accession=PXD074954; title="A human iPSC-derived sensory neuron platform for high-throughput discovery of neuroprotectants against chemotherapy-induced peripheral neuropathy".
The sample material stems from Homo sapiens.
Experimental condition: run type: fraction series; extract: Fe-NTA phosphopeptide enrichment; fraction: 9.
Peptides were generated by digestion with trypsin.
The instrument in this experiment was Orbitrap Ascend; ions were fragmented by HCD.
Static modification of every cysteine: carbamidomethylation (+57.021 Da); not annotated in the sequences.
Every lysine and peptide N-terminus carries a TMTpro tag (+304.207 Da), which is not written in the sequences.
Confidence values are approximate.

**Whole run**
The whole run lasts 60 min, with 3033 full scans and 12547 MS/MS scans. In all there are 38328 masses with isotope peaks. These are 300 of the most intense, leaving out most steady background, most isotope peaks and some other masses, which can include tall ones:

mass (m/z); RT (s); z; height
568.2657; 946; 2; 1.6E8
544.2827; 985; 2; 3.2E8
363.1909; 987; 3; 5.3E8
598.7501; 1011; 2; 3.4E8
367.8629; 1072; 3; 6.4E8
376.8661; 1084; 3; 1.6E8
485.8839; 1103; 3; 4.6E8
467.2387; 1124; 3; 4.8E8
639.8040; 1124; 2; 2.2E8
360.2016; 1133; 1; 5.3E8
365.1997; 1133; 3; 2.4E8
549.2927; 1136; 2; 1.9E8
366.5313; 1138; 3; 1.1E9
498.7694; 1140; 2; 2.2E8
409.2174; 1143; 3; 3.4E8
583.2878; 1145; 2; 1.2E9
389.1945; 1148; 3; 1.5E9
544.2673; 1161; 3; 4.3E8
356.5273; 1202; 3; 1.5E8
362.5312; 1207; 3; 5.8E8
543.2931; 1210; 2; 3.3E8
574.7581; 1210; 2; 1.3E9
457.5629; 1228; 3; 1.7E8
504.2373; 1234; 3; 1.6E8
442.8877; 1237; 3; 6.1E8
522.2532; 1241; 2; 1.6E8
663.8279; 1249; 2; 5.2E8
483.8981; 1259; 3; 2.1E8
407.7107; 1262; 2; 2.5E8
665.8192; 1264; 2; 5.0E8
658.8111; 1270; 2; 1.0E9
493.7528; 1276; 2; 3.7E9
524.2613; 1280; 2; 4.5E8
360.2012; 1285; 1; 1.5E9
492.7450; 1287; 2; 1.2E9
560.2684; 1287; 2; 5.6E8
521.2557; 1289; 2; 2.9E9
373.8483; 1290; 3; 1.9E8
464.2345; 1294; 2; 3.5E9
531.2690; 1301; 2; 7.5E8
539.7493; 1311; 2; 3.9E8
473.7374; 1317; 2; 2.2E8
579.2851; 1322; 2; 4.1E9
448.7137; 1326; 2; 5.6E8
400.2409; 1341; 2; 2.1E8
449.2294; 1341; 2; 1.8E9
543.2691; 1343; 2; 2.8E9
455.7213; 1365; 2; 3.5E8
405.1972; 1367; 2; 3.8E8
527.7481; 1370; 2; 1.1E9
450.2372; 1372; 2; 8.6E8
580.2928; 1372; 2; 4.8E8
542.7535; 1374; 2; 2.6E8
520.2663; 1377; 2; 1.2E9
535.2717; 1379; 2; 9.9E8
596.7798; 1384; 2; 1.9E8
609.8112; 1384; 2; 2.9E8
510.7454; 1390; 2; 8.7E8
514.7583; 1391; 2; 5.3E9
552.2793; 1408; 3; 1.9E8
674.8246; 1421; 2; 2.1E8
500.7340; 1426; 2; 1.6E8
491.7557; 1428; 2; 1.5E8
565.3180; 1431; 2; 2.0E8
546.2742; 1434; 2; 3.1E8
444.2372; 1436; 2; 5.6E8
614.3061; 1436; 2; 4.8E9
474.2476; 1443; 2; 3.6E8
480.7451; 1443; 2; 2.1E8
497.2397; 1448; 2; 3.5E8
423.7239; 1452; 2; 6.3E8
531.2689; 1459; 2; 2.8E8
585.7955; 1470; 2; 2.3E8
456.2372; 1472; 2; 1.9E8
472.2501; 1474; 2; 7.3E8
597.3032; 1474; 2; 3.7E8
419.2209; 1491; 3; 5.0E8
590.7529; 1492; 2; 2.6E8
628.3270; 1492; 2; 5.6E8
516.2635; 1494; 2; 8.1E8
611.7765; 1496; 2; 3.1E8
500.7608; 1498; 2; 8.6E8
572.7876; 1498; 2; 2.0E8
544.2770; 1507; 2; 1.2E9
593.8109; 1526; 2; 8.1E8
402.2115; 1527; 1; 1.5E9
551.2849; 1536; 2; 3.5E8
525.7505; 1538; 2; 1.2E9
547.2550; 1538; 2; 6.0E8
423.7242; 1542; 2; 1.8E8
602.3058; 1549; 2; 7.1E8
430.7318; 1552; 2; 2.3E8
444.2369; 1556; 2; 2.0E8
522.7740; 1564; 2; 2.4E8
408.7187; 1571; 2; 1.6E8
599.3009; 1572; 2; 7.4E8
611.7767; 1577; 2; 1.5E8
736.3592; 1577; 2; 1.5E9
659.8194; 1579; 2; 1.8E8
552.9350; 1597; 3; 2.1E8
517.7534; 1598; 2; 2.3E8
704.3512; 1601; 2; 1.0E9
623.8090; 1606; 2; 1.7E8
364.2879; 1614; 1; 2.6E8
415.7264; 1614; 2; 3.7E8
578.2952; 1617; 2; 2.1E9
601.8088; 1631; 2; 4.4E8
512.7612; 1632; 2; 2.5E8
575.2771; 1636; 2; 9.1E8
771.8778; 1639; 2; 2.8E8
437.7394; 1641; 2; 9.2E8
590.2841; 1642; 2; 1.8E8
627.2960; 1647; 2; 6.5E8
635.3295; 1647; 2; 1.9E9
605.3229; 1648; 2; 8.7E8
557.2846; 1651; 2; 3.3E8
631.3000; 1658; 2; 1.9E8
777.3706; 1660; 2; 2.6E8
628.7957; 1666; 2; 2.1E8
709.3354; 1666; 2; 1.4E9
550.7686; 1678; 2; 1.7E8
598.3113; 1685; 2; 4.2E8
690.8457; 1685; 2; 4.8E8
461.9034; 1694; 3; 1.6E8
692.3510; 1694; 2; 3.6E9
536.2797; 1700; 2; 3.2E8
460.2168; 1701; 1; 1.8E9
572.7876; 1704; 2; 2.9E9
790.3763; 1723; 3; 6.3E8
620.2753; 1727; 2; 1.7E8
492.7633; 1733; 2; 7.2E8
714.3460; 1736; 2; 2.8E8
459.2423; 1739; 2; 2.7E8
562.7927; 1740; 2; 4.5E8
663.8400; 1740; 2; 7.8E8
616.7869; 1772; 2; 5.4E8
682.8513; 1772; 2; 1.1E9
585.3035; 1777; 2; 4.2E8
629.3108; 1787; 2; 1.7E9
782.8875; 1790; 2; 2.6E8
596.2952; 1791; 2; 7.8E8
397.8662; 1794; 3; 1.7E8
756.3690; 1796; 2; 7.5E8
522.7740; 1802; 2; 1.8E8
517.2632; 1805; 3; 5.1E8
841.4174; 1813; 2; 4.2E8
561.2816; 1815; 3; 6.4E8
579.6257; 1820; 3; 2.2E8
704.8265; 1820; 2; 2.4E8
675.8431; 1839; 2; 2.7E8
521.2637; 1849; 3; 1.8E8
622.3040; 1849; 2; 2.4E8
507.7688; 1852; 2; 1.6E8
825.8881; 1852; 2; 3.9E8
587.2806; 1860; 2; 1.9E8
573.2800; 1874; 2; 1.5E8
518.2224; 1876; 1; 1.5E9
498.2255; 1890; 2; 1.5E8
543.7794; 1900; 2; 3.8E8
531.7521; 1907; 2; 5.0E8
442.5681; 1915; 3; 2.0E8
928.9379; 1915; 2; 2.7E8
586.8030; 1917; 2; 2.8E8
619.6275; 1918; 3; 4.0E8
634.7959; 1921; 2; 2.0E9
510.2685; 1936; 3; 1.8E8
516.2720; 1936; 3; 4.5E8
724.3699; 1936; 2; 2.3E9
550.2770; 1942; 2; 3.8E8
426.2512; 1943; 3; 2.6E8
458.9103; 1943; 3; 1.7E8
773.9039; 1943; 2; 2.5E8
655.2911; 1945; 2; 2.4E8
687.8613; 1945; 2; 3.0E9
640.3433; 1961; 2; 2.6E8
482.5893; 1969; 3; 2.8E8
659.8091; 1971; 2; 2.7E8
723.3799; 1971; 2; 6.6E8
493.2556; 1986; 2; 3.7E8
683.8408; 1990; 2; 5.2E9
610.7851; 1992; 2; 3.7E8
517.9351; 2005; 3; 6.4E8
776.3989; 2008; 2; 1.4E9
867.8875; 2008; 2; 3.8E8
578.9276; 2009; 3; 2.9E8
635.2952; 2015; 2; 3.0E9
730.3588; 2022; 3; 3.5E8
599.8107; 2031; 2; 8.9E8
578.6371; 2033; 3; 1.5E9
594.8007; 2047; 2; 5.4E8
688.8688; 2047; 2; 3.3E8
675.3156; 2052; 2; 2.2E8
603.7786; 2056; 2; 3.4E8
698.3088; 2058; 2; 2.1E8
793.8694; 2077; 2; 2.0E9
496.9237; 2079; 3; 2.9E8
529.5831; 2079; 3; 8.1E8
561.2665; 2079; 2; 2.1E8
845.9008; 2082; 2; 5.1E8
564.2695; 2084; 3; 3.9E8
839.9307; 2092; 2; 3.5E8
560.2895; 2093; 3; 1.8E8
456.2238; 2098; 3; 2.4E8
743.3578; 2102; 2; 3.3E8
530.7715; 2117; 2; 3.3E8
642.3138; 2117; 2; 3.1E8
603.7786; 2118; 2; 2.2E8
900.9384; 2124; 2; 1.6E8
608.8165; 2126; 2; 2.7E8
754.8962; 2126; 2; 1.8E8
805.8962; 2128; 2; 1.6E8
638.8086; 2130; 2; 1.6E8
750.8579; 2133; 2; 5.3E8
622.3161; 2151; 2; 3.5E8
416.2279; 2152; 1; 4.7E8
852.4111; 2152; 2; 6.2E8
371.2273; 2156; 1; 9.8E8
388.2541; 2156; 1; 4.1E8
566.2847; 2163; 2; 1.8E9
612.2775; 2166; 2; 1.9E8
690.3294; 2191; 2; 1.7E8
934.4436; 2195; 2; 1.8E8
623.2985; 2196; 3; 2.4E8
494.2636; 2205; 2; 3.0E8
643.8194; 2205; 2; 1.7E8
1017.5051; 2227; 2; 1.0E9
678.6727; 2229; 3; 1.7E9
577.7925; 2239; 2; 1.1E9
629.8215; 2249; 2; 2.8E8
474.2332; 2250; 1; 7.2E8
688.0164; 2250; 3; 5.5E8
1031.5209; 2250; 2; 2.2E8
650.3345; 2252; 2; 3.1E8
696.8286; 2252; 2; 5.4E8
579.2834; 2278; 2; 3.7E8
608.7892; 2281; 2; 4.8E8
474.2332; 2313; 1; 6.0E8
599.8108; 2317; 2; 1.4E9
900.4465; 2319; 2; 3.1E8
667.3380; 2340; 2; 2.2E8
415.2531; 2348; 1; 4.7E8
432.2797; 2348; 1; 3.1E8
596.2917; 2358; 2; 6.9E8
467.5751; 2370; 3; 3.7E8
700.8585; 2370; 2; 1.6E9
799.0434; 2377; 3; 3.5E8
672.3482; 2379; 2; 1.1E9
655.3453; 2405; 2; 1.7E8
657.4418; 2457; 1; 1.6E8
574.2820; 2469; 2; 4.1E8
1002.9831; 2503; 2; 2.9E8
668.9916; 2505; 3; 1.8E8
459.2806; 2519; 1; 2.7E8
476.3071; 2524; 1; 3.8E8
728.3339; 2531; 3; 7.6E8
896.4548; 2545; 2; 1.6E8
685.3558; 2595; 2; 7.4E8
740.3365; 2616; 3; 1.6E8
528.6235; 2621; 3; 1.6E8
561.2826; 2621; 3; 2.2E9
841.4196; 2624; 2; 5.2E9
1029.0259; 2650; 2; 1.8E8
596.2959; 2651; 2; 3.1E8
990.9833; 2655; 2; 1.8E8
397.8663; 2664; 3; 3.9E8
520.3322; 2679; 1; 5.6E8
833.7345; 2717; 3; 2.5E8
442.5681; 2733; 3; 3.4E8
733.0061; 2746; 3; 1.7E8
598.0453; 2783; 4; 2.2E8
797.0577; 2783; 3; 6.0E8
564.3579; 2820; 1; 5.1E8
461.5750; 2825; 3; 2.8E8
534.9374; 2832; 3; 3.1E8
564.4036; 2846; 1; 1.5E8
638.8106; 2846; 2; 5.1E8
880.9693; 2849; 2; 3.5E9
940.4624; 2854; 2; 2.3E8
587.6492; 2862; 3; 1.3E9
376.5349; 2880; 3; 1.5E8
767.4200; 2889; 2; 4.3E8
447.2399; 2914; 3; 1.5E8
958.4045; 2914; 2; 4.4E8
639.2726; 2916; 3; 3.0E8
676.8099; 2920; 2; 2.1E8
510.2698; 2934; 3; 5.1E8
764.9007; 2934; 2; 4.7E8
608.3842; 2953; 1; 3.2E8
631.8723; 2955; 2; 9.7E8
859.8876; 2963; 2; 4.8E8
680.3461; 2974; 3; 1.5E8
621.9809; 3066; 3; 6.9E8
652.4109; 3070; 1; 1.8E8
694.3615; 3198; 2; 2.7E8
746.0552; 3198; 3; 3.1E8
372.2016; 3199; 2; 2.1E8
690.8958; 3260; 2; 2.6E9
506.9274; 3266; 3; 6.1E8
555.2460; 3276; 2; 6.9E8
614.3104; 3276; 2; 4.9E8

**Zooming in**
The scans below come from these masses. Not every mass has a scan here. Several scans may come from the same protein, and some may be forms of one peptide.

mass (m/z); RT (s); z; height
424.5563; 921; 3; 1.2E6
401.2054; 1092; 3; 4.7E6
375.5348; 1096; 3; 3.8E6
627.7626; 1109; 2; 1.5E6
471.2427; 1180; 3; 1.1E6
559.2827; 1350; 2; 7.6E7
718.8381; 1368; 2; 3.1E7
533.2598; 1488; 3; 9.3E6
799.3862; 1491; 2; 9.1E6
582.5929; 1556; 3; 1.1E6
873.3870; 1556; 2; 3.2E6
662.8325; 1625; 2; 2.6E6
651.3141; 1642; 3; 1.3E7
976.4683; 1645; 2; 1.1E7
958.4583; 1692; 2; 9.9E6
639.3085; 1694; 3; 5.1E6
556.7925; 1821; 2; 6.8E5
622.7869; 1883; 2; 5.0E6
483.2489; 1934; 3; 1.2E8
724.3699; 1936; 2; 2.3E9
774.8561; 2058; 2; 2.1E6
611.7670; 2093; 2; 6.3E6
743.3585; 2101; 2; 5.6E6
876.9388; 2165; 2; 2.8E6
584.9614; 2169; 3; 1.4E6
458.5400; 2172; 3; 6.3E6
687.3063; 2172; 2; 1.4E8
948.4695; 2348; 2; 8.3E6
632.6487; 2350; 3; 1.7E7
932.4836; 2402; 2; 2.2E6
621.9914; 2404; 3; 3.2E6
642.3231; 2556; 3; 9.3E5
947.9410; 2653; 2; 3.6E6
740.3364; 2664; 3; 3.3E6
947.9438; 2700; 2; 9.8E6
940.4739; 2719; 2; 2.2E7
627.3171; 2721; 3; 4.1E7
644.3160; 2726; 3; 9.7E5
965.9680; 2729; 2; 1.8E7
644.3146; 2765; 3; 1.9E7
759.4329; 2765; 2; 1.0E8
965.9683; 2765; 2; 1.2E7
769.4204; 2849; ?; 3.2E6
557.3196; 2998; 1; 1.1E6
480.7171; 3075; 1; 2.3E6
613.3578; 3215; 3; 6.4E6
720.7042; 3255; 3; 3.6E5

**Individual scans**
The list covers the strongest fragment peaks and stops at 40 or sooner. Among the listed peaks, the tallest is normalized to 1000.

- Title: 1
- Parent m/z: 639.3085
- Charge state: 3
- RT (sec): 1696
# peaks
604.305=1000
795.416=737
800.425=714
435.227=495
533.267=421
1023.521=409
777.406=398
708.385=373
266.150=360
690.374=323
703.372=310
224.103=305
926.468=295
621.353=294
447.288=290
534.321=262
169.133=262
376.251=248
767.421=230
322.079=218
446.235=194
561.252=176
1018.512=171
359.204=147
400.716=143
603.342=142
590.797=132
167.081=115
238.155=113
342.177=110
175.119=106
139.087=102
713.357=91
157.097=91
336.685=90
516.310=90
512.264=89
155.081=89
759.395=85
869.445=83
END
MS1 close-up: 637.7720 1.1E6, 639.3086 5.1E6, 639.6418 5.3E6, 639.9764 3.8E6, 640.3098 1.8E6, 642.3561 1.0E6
Top candidate: AASSSSPGS(ph)PVASSPSR (firm)
Protein: Golgi-specific brefeldin A-resistance guanine nucleotide exchange factor 1 (GBF1, Q92538)
Fragment assignments: 155.081 is PG internal | 175.119 is y1 | 322.079 is PGS(ph) internal | 342.177 is y3-NH3 | 359.204 is y3 | 376.251 is b1 | 400.716 is y8++ | 435.227 is y9-H3PO4++ | 446.235 is y4 | 447.288 is b2 | 512.264 is y11-H3PO4++ | 516.310 is b3-H2O | 533.267 is y5 | 534.321 is b3 | 561.252 is y11++ | 603.342 is b4-H2O | 604.305 is y6 | 621.353 is b4 | 690.374 is b5-H2O | 703.372 is y7 | 708.385 is b5 | 767.421 is a6 | 777.406 is b6-H2O | 795.416 is b6 | 800.425 is y8 | 869.445 is y9-H3PO4 | 926.468 is y10-H3PO4 | 1018.512 is b9-H3PO4 | 1023.521 is y11-H3PO4

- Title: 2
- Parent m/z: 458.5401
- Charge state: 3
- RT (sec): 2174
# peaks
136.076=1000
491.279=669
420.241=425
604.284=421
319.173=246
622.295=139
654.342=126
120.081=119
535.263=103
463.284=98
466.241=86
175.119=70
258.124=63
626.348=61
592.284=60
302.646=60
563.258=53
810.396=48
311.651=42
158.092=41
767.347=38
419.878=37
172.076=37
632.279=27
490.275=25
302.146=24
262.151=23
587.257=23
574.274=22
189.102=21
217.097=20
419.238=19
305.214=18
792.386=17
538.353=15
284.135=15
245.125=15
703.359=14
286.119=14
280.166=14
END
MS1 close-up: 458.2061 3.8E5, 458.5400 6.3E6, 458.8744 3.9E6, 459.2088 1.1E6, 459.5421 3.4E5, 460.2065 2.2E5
Top candidate: DAYSS(ph)FGSR (good); or DAYS(ph)SFGSR (speculative)
Localization is not certain.
Protein: ATP-dependent RNA helicase DDX3X (DDX3X, O00571) (or a close relative)
Fragment assignments (first sequence): 120.081 is imm. F | 136.076 is imm. Y | 158.092 is y1-NH3 | 175.119 is y1 | 245.125 is y2-NH3 | 262.151 is y2 | 302.146 is y3-NH3 | 305.214 is tag ion | 311.651 is y6-H3PO4++ | 319.173 is y3 | 420.241 is b1 | 463.284 is a2 | 466.241 is y4 | 491.279 is b2 | 535.263 is y5-H3PO4 | 622.295 is y6-H3PO4 | 626.348 is a3 | 654.342 is b3 | 810.396 is b5-H3PO4

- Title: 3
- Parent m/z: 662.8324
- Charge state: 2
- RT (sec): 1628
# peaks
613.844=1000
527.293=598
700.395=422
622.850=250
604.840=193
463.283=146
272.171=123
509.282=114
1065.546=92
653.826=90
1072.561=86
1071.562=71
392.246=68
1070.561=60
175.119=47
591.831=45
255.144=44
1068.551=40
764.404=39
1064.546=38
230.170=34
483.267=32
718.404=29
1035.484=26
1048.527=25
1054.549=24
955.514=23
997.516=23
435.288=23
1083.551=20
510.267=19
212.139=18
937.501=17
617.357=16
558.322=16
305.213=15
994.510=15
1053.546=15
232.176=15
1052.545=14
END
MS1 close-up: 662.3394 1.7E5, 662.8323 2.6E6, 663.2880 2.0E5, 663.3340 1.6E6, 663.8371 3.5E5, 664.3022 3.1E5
Top candidate: SAPGT(ph)PGTPR (good)
Protein: Mitogen-activated protein kinase kinase kinase 11 (MAP3K11, Q16584)
Fragment assignments: 175.119 is y1 | 255.144 is y2-NH3 | 272.171 is y2 | 305.213 is tag ion | 392.246 is b1 | 435.288 is a2 | 463.283 is b2 | 509.282 is y5-H2O | 510.267 is y5-NH3 | 527.293 is y5 | 613.844 is parent-H3PO4++ | 617.357 is b4 | 653.826 is parent-H2O++ | 700.395 is b5-H3PO4 | 764.404 is y8-H3PO4 | 955.514 is b8-H3PO4 | 1035.484 is b8-H2O

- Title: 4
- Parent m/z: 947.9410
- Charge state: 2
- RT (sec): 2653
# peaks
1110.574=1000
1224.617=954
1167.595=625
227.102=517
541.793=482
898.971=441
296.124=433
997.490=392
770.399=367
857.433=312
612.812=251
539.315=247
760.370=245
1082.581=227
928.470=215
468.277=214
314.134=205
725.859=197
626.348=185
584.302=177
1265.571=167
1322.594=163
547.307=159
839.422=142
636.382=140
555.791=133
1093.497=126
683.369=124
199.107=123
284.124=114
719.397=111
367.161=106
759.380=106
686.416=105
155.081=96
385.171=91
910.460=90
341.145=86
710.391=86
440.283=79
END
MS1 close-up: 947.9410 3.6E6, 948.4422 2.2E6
Top candidate: YASGSSAS(ph)LGGPESAVA (firm)
Protein: Plectin (PLEC, Q15149)
Fragment assignments: 155.081 is GP internal | 199.107 is PE-CO internal | 227.102 is PE internal | 284.124 is GPE internal | 296.124 is PES-H2O internal | 314.134 is PES internal | 341.145 is GGPE internal | 385.171 is PESA internal | 440.283 is a1 | 468.277 is b1 | 539.315 is b2 | 626.348 is b3 | 683.369 is b4 | 770.399 is b5 | 839.422 is b6-H2O | 857.433 is b6 | 910.460 is b7-H2O | 928.470 is b7 | 997.490 is b8-H3PO4 | 1110.574 is b9-H3PO4 | 1167.595 is b10-H3PO4 | 1224.617 is b11-H3PO4 | 1265.571 is b10 | 1322.594 is b11

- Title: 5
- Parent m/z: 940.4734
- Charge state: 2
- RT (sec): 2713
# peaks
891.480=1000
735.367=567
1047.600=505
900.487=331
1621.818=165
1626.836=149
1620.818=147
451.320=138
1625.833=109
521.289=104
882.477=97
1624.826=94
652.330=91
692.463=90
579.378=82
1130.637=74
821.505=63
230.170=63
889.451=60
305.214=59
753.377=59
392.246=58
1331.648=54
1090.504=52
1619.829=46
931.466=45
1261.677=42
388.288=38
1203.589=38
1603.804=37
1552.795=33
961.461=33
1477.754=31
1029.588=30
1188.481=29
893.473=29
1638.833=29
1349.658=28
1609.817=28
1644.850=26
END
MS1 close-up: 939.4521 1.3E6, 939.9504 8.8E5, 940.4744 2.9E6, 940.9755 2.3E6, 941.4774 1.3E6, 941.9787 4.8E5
Top candidate: SEMT(ph)PEELQK (firm)
Protein: Small nuclear ribonucleoprotein Sm D2 (SNRPD2, P62316)
Fragment assignments: 305.214 is tag ion | 392.246 is b1 | 451.320 is y1 | 521.289 is b2 | 579.378 is y2 | 652.330 is b3 | 692.463 is y3 | 735.367 is b4-H3PO4 | 821.505 is y4 | 891.480 is parent-H3PO4++ | 931.466 is parent-H2O++ | 961.461 is b6-H3PO4 | 1029.588 is y6-H2O | 1047.600 is y6 | 1090.504 is b7-H3PO4 | 1130.637 is y7-H3PO4 | 1188.481 is b7 | 1203.589 is b8-H3PO4 | 1261.677 is y8-H3PO4 | 1331.648 is b9-H3PO4

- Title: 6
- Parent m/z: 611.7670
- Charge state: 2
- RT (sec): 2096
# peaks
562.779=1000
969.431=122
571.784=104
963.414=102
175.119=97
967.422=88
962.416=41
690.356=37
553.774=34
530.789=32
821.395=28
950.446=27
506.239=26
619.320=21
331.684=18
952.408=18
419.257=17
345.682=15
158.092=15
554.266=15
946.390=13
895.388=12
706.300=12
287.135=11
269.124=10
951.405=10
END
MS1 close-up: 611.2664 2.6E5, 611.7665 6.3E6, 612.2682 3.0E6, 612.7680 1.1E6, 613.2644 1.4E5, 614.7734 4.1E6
Top candidate: NMS(ph)AMER (firm)
Protein: Actin-related protein 2/3 complex subunit 1A (ARPC1A, Q92747)
Fragment assignments: 158.092 is y1-NH3 | 175.119 is y1 | 287.135 is y2-NH3 | 419.257 is b1 | 506.239 is y4 | 562.779 is parent-H3PO4++ | 619.320 is b3-H3PO4 | 690.356 is b4-H3PO4 | 706.300 is y6-H3PO4 | 821.395 is b5-H3PO4 | 950.446 is b6-H3PO4

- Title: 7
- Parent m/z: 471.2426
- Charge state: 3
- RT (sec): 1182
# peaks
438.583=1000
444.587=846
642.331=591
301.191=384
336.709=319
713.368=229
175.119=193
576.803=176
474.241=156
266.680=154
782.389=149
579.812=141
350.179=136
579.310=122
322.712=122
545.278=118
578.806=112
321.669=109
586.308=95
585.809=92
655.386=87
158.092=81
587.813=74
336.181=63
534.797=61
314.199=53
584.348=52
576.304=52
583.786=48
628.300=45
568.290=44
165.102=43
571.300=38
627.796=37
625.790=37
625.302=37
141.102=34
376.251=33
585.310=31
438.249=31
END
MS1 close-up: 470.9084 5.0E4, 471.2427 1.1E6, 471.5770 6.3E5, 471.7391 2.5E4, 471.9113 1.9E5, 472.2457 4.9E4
Top candidate: ARS(ph)APAGGGGAR (firm)
Protein: Protein phosphatase 1 regulatory subunit 3E (PPP1R3E, Q9H7J1)
Fragment assignments: 158.092 is y1-NH3 | 175.119 is y1 | 266.680 is b2++ | 301.191 is b3-H3PO4++ | 321.669 is y8++ | 336.709 is b4-H3PO4++ | 350.179 is b3++ | 376.251 is b1 | 438.583 is parent-H3PO4+++ | 474.241 is y6 | 534.797 is b10-H3PO4++ | 545.278 is y7 | 583.786 is b10++ | 625.302 is y8-NH3 | 642.331 is y8 | 713.368 is y9 | 782.389 is y10-H3PO4

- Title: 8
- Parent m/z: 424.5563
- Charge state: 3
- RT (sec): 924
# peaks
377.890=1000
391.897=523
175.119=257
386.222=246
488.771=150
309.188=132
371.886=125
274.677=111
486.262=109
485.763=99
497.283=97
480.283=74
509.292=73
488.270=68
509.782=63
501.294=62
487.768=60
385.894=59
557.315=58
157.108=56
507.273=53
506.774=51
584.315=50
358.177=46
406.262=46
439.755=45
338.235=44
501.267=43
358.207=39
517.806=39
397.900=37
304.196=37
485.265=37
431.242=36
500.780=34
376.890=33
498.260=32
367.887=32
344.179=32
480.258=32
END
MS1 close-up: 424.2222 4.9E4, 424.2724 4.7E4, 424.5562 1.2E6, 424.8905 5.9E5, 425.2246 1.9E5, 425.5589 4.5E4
Top candidate: SRS(ph)PERR (good)
Protein: Zinc finger Ran-binding domain-containing protein 2 (ZRANB2, O95218)
Fragment assignments: 157.108 is y1-H2O | 175.119 is y1 | 274.677 is b2++ | 309.188 is b3-H3PO4++ | 358.177 is b3++ | 391.897 is parent-H3PO4+++ | 557.315 is y4

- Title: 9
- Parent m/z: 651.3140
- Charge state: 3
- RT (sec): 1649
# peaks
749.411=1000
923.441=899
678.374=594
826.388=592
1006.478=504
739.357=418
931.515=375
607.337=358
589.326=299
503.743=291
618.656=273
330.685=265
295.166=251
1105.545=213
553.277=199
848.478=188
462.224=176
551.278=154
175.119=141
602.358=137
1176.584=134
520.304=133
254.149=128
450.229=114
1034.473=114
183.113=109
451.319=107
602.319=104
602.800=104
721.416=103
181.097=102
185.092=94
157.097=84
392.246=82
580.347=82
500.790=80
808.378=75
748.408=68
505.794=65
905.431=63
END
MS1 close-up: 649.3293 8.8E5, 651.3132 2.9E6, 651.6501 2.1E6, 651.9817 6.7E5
Top candidate: SQSAAVT(ph)PSSTTSSTR (firm)
Protein: Proteasomal ubiquitin receptor ADRM1 (ADRM1, Q16186)
Fragment assignments: 157.097 is PS-CO internal | 175.119 is y1 | 185.092 is PS internal | 392.246 is b1 | 450.229 is y4 | 462.224 is y9++ | 503.743 is y10-H3PO4++ | 520.304 is b2 | 551.278 is y5 | 553.277 is y11-H3PO4++ | 589.326 is b3-H2O | 607.337 is b3 | 618.656 is parent-H3PO4+++ | 678.374 is b4 | 721.416 is a5 | 739.357 is y7 | 749.411 is b5 | 808.378 is y8-H2O | 826.388 is y8 | 848.478 is b6 | 905.431 is y9-H2O | 923.441 is y9 | 931.515 is b7-H3PO4 | 1006.478 is y10-H3PO4 | 1105.545 is y11-H3PO4 | 1176.584 is y12-H3PO4

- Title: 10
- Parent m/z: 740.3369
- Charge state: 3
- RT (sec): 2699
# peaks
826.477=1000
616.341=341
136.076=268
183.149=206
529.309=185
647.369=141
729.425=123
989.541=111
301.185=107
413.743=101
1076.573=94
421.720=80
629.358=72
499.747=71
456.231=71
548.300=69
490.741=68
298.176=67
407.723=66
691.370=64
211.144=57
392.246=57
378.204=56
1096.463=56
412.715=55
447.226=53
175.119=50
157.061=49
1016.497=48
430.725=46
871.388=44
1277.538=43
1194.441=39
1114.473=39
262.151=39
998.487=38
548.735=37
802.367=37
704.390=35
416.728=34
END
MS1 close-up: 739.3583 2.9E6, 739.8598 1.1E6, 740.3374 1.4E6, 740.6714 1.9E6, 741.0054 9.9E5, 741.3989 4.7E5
Top candidate: SSS(ph)VGS(ph)SSSYPISPAVSR (tentative); or SS(ph)SVGS(ph)SSSYPISPAVSR (speculative); or SSS(ph)VGSSS(ph)SYPISPAVSR (speculative); or SSS(ph)VGSS(ph)SSYPISPAVSR (speculative)
Localization is not certain.
Protein: Plectin (PLEC, Q15149)
Fragment assignments (first sequence): 136.076 is imm. Y | 175.119 is y1 | 183.149 is PI-CO internal | 211.144 is PI internal | 262.151 is y2 | 298.176 is PIS internal | 392.246 is b1 | 413.743 is y8++ | 529.309 is y5 | 548.300 is b3-H3PO4 | 616.341 is y6 | 647.369 is b4-H3PO4 | 704.390 is b5-H3PO4 | 729.425 is y7 | 802.367 is b5 | 826.477 is y8 | 871.388 is b6-H3PO4 | 989.541 is y9 | 1076.573 is y10

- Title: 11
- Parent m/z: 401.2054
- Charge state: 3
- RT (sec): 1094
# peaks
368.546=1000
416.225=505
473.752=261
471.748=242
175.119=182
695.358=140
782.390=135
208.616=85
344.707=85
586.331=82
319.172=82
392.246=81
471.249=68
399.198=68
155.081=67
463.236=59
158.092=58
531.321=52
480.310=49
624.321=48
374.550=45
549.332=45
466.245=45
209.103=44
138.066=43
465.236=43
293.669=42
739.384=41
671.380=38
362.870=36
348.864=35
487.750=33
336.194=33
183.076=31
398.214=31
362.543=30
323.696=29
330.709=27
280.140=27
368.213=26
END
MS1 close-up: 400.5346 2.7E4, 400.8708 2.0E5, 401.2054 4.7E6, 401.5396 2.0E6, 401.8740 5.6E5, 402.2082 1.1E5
Top candidate: SAS(ph)RPGSR (fair); or S(ph)ASRPGSR (speculative)
Localization is not certain.
Protein: Microtubule-actin cross-linking factor 1, isoforms 1/2/3/4/5 (MACF1, Q9UPN3)
Fragment assignments (first sequence): 155.081 is PG internal | 158.092 is y1-NH3 | 175.119 is y1 | 208.616 is y4++ | 319.172 is y3 | 344.707 is b4-H3PO4++ | 368.546 is parent-H3PO4+++ | 392.246 is b1 | 398.214 is y4-H2O | 399.198 is y4-NH3 | 416.225 is y4

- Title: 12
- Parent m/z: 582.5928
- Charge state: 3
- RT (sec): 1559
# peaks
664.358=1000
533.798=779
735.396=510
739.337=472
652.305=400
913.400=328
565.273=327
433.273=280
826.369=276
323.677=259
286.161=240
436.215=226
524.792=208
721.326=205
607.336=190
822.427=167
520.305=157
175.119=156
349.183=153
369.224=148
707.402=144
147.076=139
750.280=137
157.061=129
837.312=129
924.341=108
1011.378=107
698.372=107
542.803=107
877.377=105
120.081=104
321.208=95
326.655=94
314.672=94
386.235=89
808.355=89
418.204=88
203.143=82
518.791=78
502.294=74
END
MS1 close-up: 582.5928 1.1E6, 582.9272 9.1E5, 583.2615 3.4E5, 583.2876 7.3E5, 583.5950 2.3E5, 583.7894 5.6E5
Top candidate: QSSGASSSSFS(ph)SSR (good); or QSSGASSSS(ph)FSSSR (speculative)
Localization is not certain.
Protein: ATP-dependent RNA helicase DDX3X (DDX3X, O00571)
Fragment assignments (first sequence): 120.081 is imm. F | 175.119 is y1 | 326.655 is y6-H3PO4++ | 349.183 is y3 | 418.204 is y4-H3PO4 | 433.273 is b1 | 502.294 is b2-H2O | 520.305 is b2 | 565.273 is y5-H3PO4 | 607.336 is b3 | 652.305 is y6-H3PO4 | 664.358 is b4 | 707.402 is a5 | 735.396 is b5 | 739.337 is y7-H3PO4 | 750.280 is y6 | 822.427 is b6 | 826.369 is y8-H3PO4 | 837.312 is y7 | 913.400 is y9-H3PO4 | 924.341 is y8 | 1011.378 is y9

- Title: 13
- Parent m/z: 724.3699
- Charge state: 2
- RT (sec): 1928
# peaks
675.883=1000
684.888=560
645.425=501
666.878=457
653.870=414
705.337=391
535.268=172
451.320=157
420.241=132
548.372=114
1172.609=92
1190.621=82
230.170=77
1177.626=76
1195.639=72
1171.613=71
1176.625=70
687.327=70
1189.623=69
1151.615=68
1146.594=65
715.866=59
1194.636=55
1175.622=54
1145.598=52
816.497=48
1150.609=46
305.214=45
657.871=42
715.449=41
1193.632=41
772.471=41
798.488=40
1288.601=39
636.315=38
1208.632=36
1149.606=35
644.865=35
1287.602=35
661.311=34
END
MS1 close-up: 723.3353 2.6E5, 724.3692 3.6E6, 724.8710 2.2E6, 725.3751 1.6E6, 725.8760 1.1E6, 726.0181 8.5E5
Top candidate: DDTS(ph)PPK (firm)
Protein: Rho GTPase-activating protein 21 (ARHGAP21, Q5T5U3)
Fragment assignments: 305.214 is tag ion | 420.241 is b1 | 451.320 is y1 | 535.268 is b2 | 548.372 is y2 | 636.315 is b3 | 645.425 is y3 | 705.337 is b4-H3PO4

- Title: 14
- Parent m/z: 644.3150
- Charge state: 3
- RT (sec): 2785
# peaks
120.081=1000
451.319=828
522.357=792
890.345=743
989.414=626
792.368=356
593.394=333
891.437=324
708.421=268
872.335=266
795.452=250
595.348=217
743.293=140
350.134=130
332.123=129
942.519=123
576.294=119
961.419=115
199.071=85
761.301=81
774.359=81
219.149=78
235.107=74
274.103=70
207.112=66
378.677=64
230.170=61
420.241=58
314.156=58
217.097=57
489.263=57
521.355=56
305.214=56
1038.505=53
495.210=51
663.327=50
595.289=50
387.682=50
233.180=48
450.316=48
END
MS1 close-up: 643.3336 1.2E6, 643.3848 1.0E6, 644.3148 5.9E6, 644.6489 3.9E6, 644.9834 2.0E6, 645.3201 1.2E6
Top candidate: DS(ph)SSEVFSDAAK (good); or DSS(ph)SEVFSDAAK (speculative)
Localization is not certain.
Protein: Rho GTPase-activating protein 21 (ARHGAP21, Q5T5U3)
Fragment assignments (first sequence): 120.081 is imm. F | 207.112 is FS-CO internal | 217.097 is FS-H2O internal | 235.107 is FS internal | 274.103 is SDA internal | 305.214 is tag ion | 332.123 is FSD-H2O internal | 350.134 is FSD internal | 420.241 is b1 | 451.319 is y1 | 489.263 is b2-H3PO4 | 522.357 is y2 | 576.294 is b3-H3PO4 | 593.394 is y3 | 663.327 is b4-H3PO4 | 708.421 is y4 | 743.293 is b4-H2O | 761.301 is b4 | 792.368 is b5-H3PO4 | 795.452 is y5 | 872.335 is b5-H2O | 890.345 is b5 | 891.437 is b6-H3PO4 | 942.519 is y6 | 961.419 is a6 | 989.414 is b6 | 1038.505 is b7-H3PO4

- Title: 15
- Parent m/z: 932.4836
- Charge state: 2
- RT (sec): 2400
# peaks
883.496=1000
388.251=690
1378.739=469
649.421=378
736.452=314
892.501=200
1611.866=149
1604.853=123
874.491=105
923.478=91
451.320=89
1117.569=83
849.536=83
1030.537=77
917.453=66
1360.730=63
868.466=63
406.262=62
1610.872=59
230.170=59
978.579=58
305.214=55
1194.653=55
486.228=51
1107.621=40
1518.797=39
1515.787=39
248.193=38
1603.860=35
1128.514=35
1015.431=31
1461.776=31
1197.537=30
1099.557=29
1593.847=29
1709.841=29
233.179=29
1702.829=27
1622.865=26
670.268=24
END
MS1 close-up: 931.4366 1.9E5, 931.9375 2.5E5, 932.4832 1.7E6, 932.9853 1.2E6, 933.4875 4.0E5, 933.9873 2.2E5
Top candidate: T(ph)PSSEEISPTK (firm)
Protein: RalA-binding protein 1 (RALBP1, Q15311)
Fragment assignments: 305.214 is tag ion | 451.320 is y1 | 486.228 is b1 | 649.421 is y3 | 736.452 is y4 | 849.536 is y5 | 883.496 is parent-H3PO4++ | 917.453 is b6-H3PO4 | 923.478 is parent-H2O++ | 978.579 is y6 | 1015.431 is b6 | 1030.537 is b7-H3PO4 | 1107.621 is y7 | 1117.569 is b8-H3PO4 | 1128.514 is b7 | 1194.653 is y8 | 1197.537 is b8-H2O | 1360.730 is y10-H2O | 1378.739 is y10

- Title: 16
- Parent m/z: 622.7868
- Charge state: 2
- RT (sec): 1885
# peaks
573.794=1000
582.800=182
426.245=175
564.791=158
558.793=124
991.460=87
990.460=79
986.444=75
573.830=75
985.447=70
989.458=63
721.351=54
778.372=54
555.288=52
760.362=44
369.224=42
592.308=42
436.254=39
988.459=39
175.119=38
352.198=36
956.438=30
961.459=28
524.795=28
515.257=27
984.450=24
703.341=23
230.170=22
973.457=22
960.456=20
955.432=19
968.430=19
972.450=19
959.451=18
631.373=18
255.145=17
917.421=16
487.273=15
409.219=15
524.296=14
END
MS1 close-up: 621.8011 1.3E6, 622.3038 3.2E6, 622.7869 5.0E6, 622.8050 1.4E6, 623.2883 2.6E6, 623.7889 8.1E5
Top candidate: MSS(ph)EGPPR (fair); or MS(ph)SEGPPR (speculative)
Localization is not certain.
Protein: Ataxin-2 (ATXN2, Q99700)
Fragment assignments (first sequence): 175.119 is y1 | 255.145 is y2-NH3 | 352.198 is y3-NH3 | 369.224 is y3 | 409.219 is y4-NH3 | 426.245 is y4 | 436.254 is b1 | 555.288 is y5 | 573.794 is parent-H3PO4++ | 592.308 is b3-H3PO4 | 721.351 is b4-H3PO4 | 778.372 is b5-H3PO4

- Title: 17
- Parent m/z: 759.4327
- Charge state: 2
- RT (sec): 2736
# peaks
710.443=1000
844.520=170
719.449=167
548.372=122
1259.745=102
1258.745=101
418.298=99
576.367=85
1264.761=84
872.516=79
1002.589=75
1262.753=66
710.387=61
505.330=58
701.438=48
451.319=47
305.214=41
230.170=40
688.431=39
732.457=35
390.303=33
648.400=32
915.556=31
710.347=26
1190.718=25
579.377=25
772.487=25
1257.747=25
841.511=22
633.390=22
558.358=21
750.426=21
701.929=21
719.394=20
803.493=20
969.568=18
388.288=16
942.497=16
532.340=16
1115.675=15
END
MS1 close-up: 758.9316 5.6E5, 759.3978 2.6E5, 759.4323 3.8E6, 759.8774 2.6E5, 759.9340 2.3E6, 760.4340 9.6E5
Top candidate: LSAPVS(ph)QK (firm)
Protein: MyoD family inhibitor domain-containing protein (MDFIC, Q9P1T7)
Fragment assignments: 305.214 is tag ion | 390.303 is a1 | 418.298 is b1 | 451.319 is y1 | 505.330 is b2 | 548.372 is a3 | 558.358 is b3-H2O | 576.367 is b3 | 579.377 is y2 | 648.400 is y3-H3PO4 | 710.443 is parent-H3PO4++ | 750.426 is parent-H2O++ | 772.487 is b5 | 841.511 is b6-H3PO4 | 844.520 is y5-H3PO4 | 915.556 is y6-H3PO4 | 942.497 is y5 | 969.568 is b7-H3PO4 | 1002.589 is y7-H3PO4

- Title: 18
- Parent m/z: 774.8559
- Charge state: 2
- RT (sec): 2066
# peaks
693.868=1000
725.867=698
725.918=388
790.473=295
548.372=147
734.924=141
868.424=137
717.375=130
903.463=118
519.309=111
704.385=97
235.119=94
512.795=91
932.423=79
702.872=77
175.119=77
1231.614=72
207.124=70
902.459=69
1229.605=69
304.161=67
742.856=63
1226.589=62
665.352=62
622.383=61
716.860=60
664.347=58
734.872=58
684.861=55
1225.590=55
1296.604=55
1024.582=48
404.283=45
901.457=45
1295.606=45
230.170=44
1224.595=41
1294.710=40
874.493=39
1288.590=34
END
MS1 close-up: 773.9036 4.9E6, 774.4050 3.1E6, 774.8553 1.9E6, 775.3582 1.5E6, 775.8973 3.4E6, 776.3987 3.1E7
Top candidate: VDGGLQM(ox)GS(ph)ER (firm)
Protein: Isoform 5 of Regulator of G-protein signaling 20 (RGS20, O76081-6)
Fragment assignments: 175.119 is y1 | 304.161 is y2 | 404.283 is b1 | 519.309 is b2 | 725.867 is parent-H3PO4++ | 742.856 is parent-CH4SO++ | 874.493 is b6 | 932.423 is y9-H3PO4

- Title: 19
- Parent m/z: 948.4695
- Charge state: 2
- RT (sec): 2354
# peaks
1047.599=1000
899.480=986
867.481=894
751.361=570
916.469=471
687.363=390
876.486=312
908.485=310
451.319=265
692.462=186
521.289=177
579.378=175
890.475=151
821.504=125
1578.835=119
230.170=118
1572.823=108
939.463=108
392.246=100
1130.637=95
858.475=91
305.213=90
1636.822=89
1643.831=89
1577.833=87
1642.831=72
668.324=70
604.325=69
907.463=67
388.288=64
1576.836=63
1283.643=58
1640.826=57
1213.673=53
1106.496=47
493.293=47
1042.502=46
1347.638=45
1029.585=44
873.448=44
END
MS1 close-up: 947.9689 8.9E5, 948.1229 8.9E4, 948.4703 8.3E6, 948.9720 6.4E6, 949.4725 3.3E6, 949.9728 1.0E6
Against scan 5, this peptide measures about 15.99 Da heavier. Recurring here: that scan's b1, b2, y1, y2, y3, y4 and y6. Shifted by that mass: scan 5's b3 to 668.324.
Top candidate: SEM(ox)T(ph)PEELQK (firm)
Protein: Small nuclear ribonucleoprotein Sm D2 (SNRPD2, P62316)
Fragment assignments: 305.213 is tag ion | 392.246 is b1 | 451.319 is y1 | 493.293 is a2 | 521.289 is b2 | 579.378 is y2 | 604.325 is b3-CH4SO | 668.324 is b3 | 692.462 is y3 | 751.361 is b4-H3PO4 | 821.504 is y4 | 899.480 is parent-H3PO4++ | 916.469 is parent-CH4SO++ | 939.463 is parent-H2O++ | 1029.585 is y6-H2O | 1047.599 is y6 | 1106.496 is b7-H3PO4 | 1130.637 is y7-H3PO4 | 1347.638 is b9-H3PO4

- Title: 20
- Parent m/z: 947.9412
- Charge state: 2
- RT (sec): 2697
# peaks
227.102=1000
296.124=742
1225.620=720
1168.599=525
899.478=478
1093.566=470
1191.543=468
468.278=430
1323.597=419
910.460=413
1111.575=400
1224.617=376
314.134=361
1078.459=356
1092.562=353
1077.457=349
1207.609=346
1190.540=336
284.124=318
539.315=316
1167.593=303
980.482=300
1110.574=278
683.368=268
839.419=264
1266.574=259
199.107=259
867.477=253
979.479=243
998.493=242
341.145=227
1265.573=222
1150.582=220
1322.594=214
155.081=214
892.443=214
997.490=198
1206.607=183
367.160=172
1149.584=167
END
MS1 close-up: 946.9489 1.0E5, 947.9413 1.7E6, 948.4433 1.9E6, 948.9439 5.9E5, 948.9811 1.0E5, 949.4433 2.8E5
Same precursor as scan 4. A modification may sit on another residue here, which would move the fragments between the two sites. Recurring here: scan 4's b1, b2, b4, b10 and b11.
Top candidate: YASGSS(ph)ASLGGPESAVA (tentative); or YASGS(ph)SASLGGPESAVA (tentative)
Localization is not certain.
Protein: Plectin (PLEC, Q15149)
Fragment assignments (first sequence): 284.124 is GPE internal | 296.124 is PES-H2O internal | 314.134 is PES internal | 341.145 is GGPE internal | 468.278 is b1 | 539.315 is b2 | 683.368 is b4 | 839.419 is b6-H3PO4 | 910.460 is b7-H3PO4 | 997.490 is b8-H3PO4 | 998.493 is b8-H3PO4 13C | 1077.457 is b8-H2O | 1078.459 is b8-H2O 13C | 1110.574 is b9-H3PO4 | 1167.593 is b10-H3PO4 | 1190.540 is b9-H2O | 1191.543 is b9-H2O 13C | 1224.617 is b11-H3PO4 | 1265.573 is b10 | 1266.574 is b10 13C | 1322.594 is b11

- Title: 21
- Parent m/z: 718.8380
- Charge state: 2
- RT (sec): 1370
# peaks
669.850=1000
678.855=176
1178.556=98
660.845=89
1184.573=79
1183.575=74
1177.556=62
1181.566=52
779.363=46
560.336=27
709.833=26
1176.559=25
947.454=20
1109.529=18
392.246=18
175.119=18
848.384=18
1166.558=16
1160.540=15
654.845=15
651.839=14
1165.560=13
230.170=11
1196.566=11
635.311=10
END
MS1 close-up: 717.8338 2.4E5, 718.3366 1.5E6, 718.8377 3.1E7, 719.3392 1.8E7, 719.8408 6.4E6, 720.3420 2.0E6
Top candidate: SVS(ph)GSGSTAGSR (good)
Protein: Plectin (PLEC, Q15149)
Fragment assignments: 175.119 is y1 | 392.246 is b1 | 560.336 is b3-H3PO4 | 635.311 is y7 | 669.850 is parent-H3PO4++ | 709.833 is parent-H2O++ | 779.363 is y9 | 848.384 is y10-H3PO4 | 947.454 is y11-H3PO4

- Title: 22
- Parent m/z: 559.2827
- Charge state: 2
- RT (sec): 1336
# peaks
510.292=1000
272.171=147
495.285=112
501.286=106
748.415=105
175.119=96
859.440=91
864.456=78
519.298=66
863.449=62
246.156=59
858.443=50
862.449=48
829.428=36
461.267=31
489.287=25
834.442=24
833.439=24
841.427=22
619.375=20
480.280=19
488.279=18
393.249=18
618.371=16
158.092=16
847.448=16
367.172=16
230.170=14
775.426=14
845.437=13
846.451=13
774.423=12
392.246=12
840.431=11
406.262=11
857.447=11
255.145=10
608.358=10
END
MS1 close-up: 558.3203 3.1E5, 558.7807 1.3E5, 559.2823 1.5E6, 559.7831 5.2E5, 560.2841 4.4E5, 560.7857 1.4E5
Top candidate: TTTAS(ph)PR (good)
Protein: Microtubule-actin cross-linking factor 1, isoforms 1/2/3/4/5 (MACF1, Q9UPN3)
Fragment assignments: 158.092 is y1-NH3 | 175.119 is y1 | 255.145 is y2-NH3 | 272.171 is y2 | 406.262 is b1 | 510.292 is parent-H3PO4++ | 608.358 is b3 | 748.415 is b5-H3PO4

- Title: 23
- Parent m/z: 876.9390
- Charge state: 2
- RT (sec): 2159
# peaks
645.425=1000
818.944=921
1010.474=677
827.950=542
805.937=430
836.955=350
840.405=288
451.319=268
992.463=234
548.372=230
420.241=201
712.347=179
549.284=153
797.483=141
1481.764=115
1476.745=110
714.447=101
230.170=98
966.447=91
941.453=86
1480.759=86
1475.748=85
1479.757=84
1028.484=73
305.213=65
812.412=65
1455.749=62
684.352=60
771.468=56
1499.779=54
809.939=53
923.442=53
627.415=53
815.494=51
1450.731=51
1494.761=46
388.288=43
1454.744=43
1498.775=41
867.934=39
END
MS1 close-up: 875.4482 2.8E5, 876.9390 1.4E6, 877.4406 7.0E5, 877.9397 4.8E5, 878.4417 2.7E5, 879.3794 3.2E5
Top candidate: DEYQTS(ph)PPK (firm)
Protein: Microtubule-actin cross-linking factor 1, isoforms 1/2/3/4/5 (MACF1, Q9UPN3)
Fragment assignments: 305.213 is tag ion | 420.241 is b1 | 451.319 is y1 | 548.372 is y2 | 549.284 is b2 | 627.415 is y3-H2O | 645.425 is y3 | 684.352 is a3 | 712.347 is b3 | 714.447 is y4-H3PO4 | 812.412 is a4 | 815.494 is y5-H3PO4 | 827.950 is parent-H3PO4++ | 840.405 is b4 | 867.934 is parent-H2O++ | 923.442 is b5-H2O | 941.453 is b5 | 1010.474 is b6-H3PO4

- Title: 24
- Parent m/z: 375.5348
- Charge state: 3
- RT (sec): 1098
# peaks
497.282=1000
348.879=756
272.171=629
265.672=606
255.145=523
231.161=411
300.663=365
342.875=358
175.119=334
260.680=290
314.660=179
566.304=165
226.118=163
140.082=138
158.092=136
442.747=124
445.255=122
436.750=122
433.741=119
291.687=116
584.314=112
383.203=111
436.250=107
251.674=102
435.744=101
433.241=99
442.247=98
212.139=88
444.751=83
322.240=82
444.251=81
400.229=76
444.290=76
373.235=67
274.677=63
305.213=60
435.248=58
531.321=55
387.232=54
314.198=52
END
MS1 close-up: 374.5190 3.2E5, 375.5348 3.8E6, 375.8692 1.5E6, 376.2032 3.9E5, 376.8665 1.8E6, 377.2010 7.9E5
Top candidate: S(ph)RAPGPR (good)
Protein: Centrosomal protein of 170 kDa protein B (CEP170B, Q9Y4F5)
Fragment assignments: 158.092 is y1-NH3 | 175.119 is y1 | 226.118 is APG internal | 255.145 is y2-NH3 | 265.672 is b2-H3PO4++ | 272.171 is y2 | 305.213 is tag ion | 314.660 is b2++ | 342.875 is parent-H3PO4+++ | 497.282 is y5

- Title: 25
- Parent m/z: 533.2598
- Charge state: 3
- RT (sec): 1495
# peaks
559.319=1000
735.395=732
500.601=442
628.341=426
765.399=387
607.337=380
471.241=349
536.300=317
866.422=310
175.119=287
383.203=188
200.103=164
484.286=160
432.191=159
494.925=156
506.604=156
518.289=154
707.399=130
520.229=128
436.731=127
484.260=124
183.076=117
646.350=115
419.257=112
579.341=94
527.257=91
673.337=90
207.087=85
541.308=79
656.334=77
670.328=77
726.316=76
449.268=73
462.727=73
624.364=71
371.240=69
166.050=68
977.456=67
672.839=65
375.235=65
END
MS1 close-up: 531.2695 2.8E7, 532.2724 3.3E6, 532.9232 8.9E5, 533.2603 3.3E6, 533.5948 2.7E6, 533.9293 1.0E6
Top candidate: GSSAQHS(ph)PSSLR (firm)
Protein: Endonuclease/exonuclease/phosphatase family domain-containing protein 1 (EEPD1, Q7L9B9)
Fragment assignments: 175.119 is y1 | 200.103 is AQ internal | 375.235 is y3 | 383.203 is y7-H3PO4++ | 432.191 is y7++ | 436.731 is b6++ | 449.268 is b2 | 471.241 is b7-H3PO4++ | 500.601 is parent-H3PO4+++ | 518.289 is b3-H2O | 520.229 is b7++ | 527.257 is parent-H2O+++ | 536.300 is b3 | 541.308 is y5-H2O | 559.319 is y5 | 579.341 is a4 | 607.337 is b4 | 628.341 is y6-H3PO4 | 707.399 is a5 | 726.316 is y6 | 735.395 is b5 | 765.399 is y7-H3PO4

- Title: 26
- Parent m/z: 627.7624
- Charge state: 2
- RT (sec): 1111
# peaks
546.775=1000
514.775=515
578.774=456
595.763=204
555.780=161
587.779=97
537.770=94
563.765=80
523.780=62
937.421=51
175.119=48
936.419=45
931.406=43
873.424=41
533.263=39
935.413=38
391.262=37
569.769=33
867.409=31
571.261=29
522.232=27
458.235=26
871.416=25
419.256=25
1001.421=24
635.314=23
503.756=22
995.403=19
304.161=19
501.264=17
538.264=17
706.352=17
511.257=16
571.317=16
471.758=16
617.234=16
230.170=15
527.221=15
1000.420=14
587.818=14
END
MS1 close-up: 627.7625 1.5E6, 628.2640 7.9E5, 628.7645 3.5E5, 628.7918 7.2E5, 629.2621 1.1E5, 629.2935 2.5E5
Top candidate: NM(ox)S(ph)AM(ox)ER (firm)
Protein: Actin-related protein 2/3 complex subunit 1A (ARPC1A, Q92747)
Fragment assignments: 175.119 is y1 | 304.161 is y2 | 391.262 is a1 | 419.256 is b1 | 458.235 is y4-CH4SO | 522.232 is y4 | 578.774 is parent-H3PO4++ | 595.763 is parent-CH4SO++ | 635.314 is b3-H3PO4 | 706.352 is b4-H3PO4

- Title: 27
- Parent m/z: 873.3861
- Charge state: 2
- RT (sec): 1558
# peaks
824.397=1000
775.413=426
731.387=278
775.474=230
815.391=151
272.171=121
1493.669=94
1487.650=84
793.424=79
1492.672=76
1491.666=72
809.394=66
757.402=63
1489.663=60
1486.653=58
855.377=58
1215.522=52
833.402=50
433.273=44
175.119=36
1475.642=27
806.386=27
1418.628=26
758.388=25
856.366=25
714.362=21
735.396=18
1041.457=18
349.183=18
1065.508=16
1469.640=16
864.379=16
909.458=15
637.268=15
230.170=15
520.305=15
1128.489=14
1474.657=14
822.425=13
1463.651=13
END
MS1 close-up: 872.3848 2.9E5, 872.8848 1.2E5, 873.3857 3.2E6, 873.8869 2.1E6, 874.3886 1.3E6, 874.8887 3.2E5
Top candidate: QSSGASSSS(ph)FSSSR (speculative); or QSSGASSS(ph)SFSSSR (speculative); or QSSGASSSSFS(ph)SSR (speculative)
Localization is not certain.
Protein: ATP-dependent RNA helicase DDX3X (DDX3X, O00571)
Fragment assignments (first sequence): 175.119 is y1 | 349.183 is y3 | 433.273 is b1 | 520.305 is b2 | 735.396 is b5 | 822.425 is b6 | 824.397 is parent-H3PO4++ | 864.379 is parent-H2O++ | 909.458 is b7 | 1041.457 is y11-H3PO4 | 1065.508 is b9-H3PO4 | 1128.489 is y12-H3PO4 | 1215.522 is y13-H3PO4

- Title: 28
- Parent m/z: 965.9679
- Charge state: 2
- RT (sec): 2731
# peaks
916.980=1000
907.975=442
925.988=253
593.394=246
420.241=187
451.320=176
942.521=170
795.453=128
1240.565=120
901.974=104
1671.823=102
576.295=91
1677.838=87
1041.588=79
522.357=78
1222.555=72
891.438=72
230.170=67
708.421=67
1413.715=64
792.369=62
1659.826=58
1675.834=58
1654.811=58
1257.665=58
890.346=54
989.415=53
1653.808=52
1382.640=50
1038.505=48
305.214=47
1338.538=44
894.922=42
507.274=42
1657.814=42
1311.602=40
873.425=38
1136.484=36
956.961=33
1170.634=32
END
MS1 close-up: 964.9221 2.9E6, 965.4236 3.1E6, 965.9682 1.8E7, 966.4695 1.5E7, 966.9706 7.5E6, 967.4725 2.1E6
The same neutral mass as scan 14, in a different charge state. A modification may sit on another residue here, which would move the fragments between the two sites. Shared peaks include scan 14's b5, b6, y1, y2, y3, y4, y5 and y6.
Top candidate: DSS(ph)SEVFSDAAK (good)
Protein: Rho GTPase-activating protein 21 (ARHGAP21, Q5T5U3)
Fragment assignments: 305.214 is tag ion | 420.241 is b1 | 451.320 is y1 | 507.274 is b2 | 522.357 is y2 | 576.295 is b3-H3PO4 | 593.394 is y3 | 708.421 is y4 | 792.369 is b5-H3PO4 | 795.453 is y5 | 890.346 is b5 | 891.438 is b6-H3PO4 | 916.980 is parent-H3PO4++ | 942.521 is y6 | 956.961 is parent-H2O++ | 989.415 is b6 | 1038.505 is b7-H3PO4 | 1041.588 is y7 | 1136.484 is b7 | 1170.634 is y8 | 1240.565 is b9-H3PO4 | 1257.665 is y9 | 1311.602 is b10-H3PO4 | 1338.538 is b9 | 1382.640 is b11-H3PO4 | 1413.715 is y11-H3PO4

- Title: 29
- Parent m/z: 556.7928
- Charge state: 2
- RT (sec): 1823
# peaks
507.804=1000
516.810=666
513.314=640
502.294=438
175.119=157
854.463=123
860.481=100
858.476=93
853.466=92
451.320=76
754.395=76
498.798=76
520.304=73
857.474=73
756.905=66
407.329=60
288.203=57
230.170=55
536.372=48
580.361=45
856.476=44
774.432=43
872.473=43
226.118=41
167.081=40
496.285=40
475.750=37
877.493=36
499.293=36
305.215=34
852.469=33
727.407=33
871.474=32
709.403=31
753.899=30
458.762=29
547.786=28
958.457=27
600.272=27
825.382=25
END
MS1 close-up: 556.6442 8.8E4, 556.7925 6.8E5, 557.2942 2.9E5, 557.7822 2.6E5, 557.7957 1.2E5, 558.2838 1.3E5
Top candidate: GGT(ph)PQIR (good)
Protein: Testis-specific Y-encoded-like protein 1 (TSPYL1, Q9H0U9)
Fragment assignments: 175.119 is y1 | 226.118 is PQ internal | 288.203 is y2 | 305.215 is tag ion | 496.285 is y4-NH3 | 502.294 is b3-H3PO4 | 507.804 is parent-H3PO4++ | 513.314 is y4 | 547.786 is parent-H2O++ | 600.272 is b3 | 727.407 is b5-H3PO4 | 825.382 is b5

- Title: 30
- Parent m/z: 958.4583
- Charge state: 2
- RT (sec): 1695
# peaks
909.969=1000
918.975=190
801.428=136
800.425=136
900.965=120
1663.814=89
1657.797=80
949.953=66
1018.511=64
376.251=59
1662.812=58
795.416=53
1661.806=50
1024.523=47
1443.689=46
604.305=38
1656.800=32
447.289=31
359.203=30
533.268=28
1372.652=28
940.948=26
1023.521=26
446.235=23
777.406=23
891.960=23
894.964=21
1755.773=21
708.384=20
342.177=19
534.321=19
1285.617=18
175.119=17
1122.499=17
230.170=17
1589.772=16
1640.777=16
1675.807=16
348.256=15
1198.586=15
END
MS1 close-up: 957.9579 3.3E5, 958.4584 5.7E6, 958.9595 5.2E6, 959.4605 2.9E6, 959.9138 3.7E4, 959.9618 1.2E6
The same neutral mass as scan 1, at another charge and at about the same time. Shared peaks include that scan's b5, b6, y1, y3, y4, y5, y6 and y8.
Top candidate: AASSSSPGS(ph)PVASSPSR (firm)
Protein: Golgi-specific brefeldin A-resistance guanine nucleotide exchange factor 1 (GBF1, Q92538)
Fragment assignments: 175.119 is y1 | 342.177 is y3-NH3 | 348.256 is a1 | 359.203 is y3 | 376.251 is b1 | 446.235 is y4 | 447.289 is b2 | 533.268 is y5 | 534.321 is b3 | 604.305 is y6 | 708.384 is b5 | 777.406 is b6-H2O | 795.416 is b6 | 800.425 is y8 | 801.428 is y8 13C | 1018.511 is b9-H3PO4 | 1023.521 is y11-H3PO4

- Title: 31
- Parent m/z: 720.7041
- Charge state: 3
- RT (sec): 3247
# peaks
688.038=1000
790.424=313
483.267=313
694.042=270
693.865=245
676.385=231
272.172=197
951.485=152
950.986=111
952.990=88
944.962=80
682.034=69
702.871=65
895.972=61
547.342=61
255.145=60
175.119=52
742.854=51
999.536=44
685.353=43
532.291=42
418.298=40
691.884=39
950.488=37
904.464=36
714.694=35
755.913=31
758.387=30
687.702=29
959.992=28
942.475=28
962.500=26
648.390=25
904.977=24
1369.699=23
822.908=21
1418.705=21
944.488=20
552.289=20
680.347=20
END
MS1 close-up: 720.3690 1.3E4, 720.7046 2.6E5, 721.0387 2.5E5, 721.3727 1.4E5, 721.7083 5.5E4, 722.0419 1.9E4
Top candidate: no peptide assigned

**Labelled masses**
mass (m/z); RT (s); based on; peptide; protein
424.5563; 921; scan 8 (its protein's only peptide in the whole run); SRS(ph)PERR; ZRANB2 (rests on one peptide)
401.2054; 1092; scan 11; SAS(ph)RPGSR (site uncertain); MACF1
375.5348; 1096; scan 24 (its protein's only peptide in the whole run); S(ph)RAPGPR; CEP170B (rests on one peptide)
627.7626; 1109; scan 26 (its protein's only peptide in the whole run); NM(ox)S(ph)AM(ox)ER; ARPC1A (rests on one peptide)
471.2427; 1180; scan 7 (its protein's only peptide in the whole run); ARS(ph)APAGGGGAR; PPP1R3E (rests on one peptide)
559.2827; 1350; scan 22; TTTAS(ph)PR; MACF1
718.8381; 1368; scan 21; SVS(ph)GSGSTAGSR; PLEC
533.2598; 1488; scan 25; GSSAQHS(ph)PSSLR; EEPD1
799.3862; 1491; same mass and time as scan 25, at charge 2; GSSAQHS(ph)PSSLR; EEPD1
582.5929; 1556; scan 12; QSSGASSSSFS(ph)SSR (site uncertain); DDX3X
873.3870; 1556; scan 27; QSSGASSSS(ph)FSSSR (site uncertain); DDX3X
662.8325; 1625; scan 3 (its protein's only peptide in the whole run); SAPGT(ph)PGTPR; MAP3K11 (rests on one peptide)
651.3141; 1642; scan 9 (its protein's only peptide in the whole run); SQSAAVT(ph)PSSTTSSTR; ADRM1 (rests on one peptide)
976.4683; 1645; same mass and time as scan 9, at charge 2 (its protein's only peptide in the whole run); SQSAAVT(ph)PSSTTSSTR; ADRM1 (rests on one peptide)
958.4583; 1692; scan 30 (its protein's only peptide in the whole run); AASSSSPGS(ph)PVASSPSR; GBF1 (rests on one peptide)
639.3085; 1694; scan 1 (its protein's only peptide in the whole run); AASSSSPGS(ph)PVASSPSR; GBF1 (rests on one peptide)
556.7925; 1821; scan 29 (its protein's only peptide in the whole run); GGT(ph)PQIR; TSPYL1 (rests on one peptide)
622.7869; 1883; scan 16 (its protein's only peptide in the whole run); MSS(ph)EGPPR (site uncertain); ATXN2 (rests on one peptide)
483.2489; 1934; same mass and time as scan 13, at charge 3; DDTS(ph)PPK; ARHGAP21
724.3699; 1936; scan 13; DDTS(ph)PPK; ARHGAP21
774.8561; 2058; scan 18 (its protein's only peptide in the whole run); VDGGLQM(ox)GS(ph)ER; RGS20 (rests on one peptide)
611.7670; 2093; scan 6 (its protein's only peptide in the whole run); NMS(ph)AMER; ARPC1A (rests on one peptide)
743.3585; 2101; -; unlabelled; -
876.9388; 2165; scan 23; DEYQTS(ph)PPK; MACF1
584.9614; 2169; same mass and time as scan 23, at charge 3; DEYQTS(ph)PPK; MACF1
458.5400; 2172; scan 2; DAYSS(ph)FGSR (site uncertain); DDX3X (or a close relative)
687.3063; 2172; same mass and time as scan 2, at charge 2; DAYSS(ph)FGSR (site uncertain); DDX3X (or a close relative)
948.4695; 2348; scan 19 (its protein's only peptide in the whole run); SEM(ox)T(ph)PEELQK; SNRPD2 (rests on one peptide)
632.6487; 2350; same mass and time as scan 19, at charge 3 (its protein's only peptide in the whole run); SEM(ox)T(ph)PEELQK; SNRPD2 (rests on one peptide)
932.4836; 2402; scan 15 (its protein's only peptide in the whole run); T(ph)PSSEEISPTK; RALBP1 (rests on one peptide)
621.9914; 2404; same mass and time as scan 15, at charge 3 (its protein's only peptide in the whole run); T(ph)PSSEEISPTK; RALBP1 (rests on one peptide)
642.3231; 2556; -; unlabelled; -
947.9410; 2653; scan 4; YASGSSAS(ph)LGGPESAVA; PLEC
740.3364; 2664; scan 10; SSS(ph)VGS(ph)SSSYPISPAVSR (site uncertain); PLEC
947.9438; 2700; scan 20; YASGSS(ph)ASLGGPESAVA (site uncertain); PLEC
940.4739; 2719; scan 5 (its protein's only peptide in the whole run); SEMT(ph)PEELQK; SNRPD2 (rests on one peptide)
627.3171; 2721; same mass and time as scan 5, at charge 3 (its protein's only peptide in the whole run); SEMT(ph)PEELQK; SNRPD2 (rests on one peptide)
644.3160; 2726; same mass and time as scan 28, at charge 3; DSS(ph)SEVFSDAAK; ARHGAP21
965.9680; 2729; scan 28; DSS(ph)SEVFSDAAK; ARHGAP21
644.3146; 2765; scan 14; DS(ph)SSEVFSDAAK (site uncertain); ARHGAP21
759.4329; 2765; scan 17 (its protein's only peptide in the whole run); LSAPVS(ph)QK; MDFIC (rests on one peptide)
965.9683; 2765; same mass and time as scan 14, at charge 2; DS(ph)SSEVFSDAAK (site uncertain); ARHGAP21
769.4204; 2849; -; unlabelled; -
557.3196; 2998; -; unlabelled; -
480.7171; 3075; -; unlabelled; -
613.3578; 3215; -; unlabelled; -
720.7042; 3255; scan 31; unlabelled; -

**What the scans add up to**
- Scans 2, 12 and 27: 2 peptides of ATP-dependent RNA helicase DDX3X (DDX3X, O00571). These scans cover residues 67-75 and 604-617 of its 662 residues. 1 of the peptides could also come from a close relative.
- Scans 4, 10, 20 and 21: 3 peptides of Plectin (PLEC, Q15149). These scans cover residues 4384-4401, 4616-4627 and 4668-4684 of its 4684 residues.
- Scans 11, 22 and 23: 3 peptides of Microtubule-actin cross-linking factor 1, isoforms 1/2/3/4/5 (MACF1, Q9UPN3). These scans cover residues 2001-2009, 7308-7315 and 7376-7382 of its 7388 residues.
- Scans 13, 14 and 28: 2 peptides of Rho GTPase-activating protein 21 (ARHGAP21, Q5T5U3). These scans cover residues 923-934 and 1112-1118 of its 1958 residues.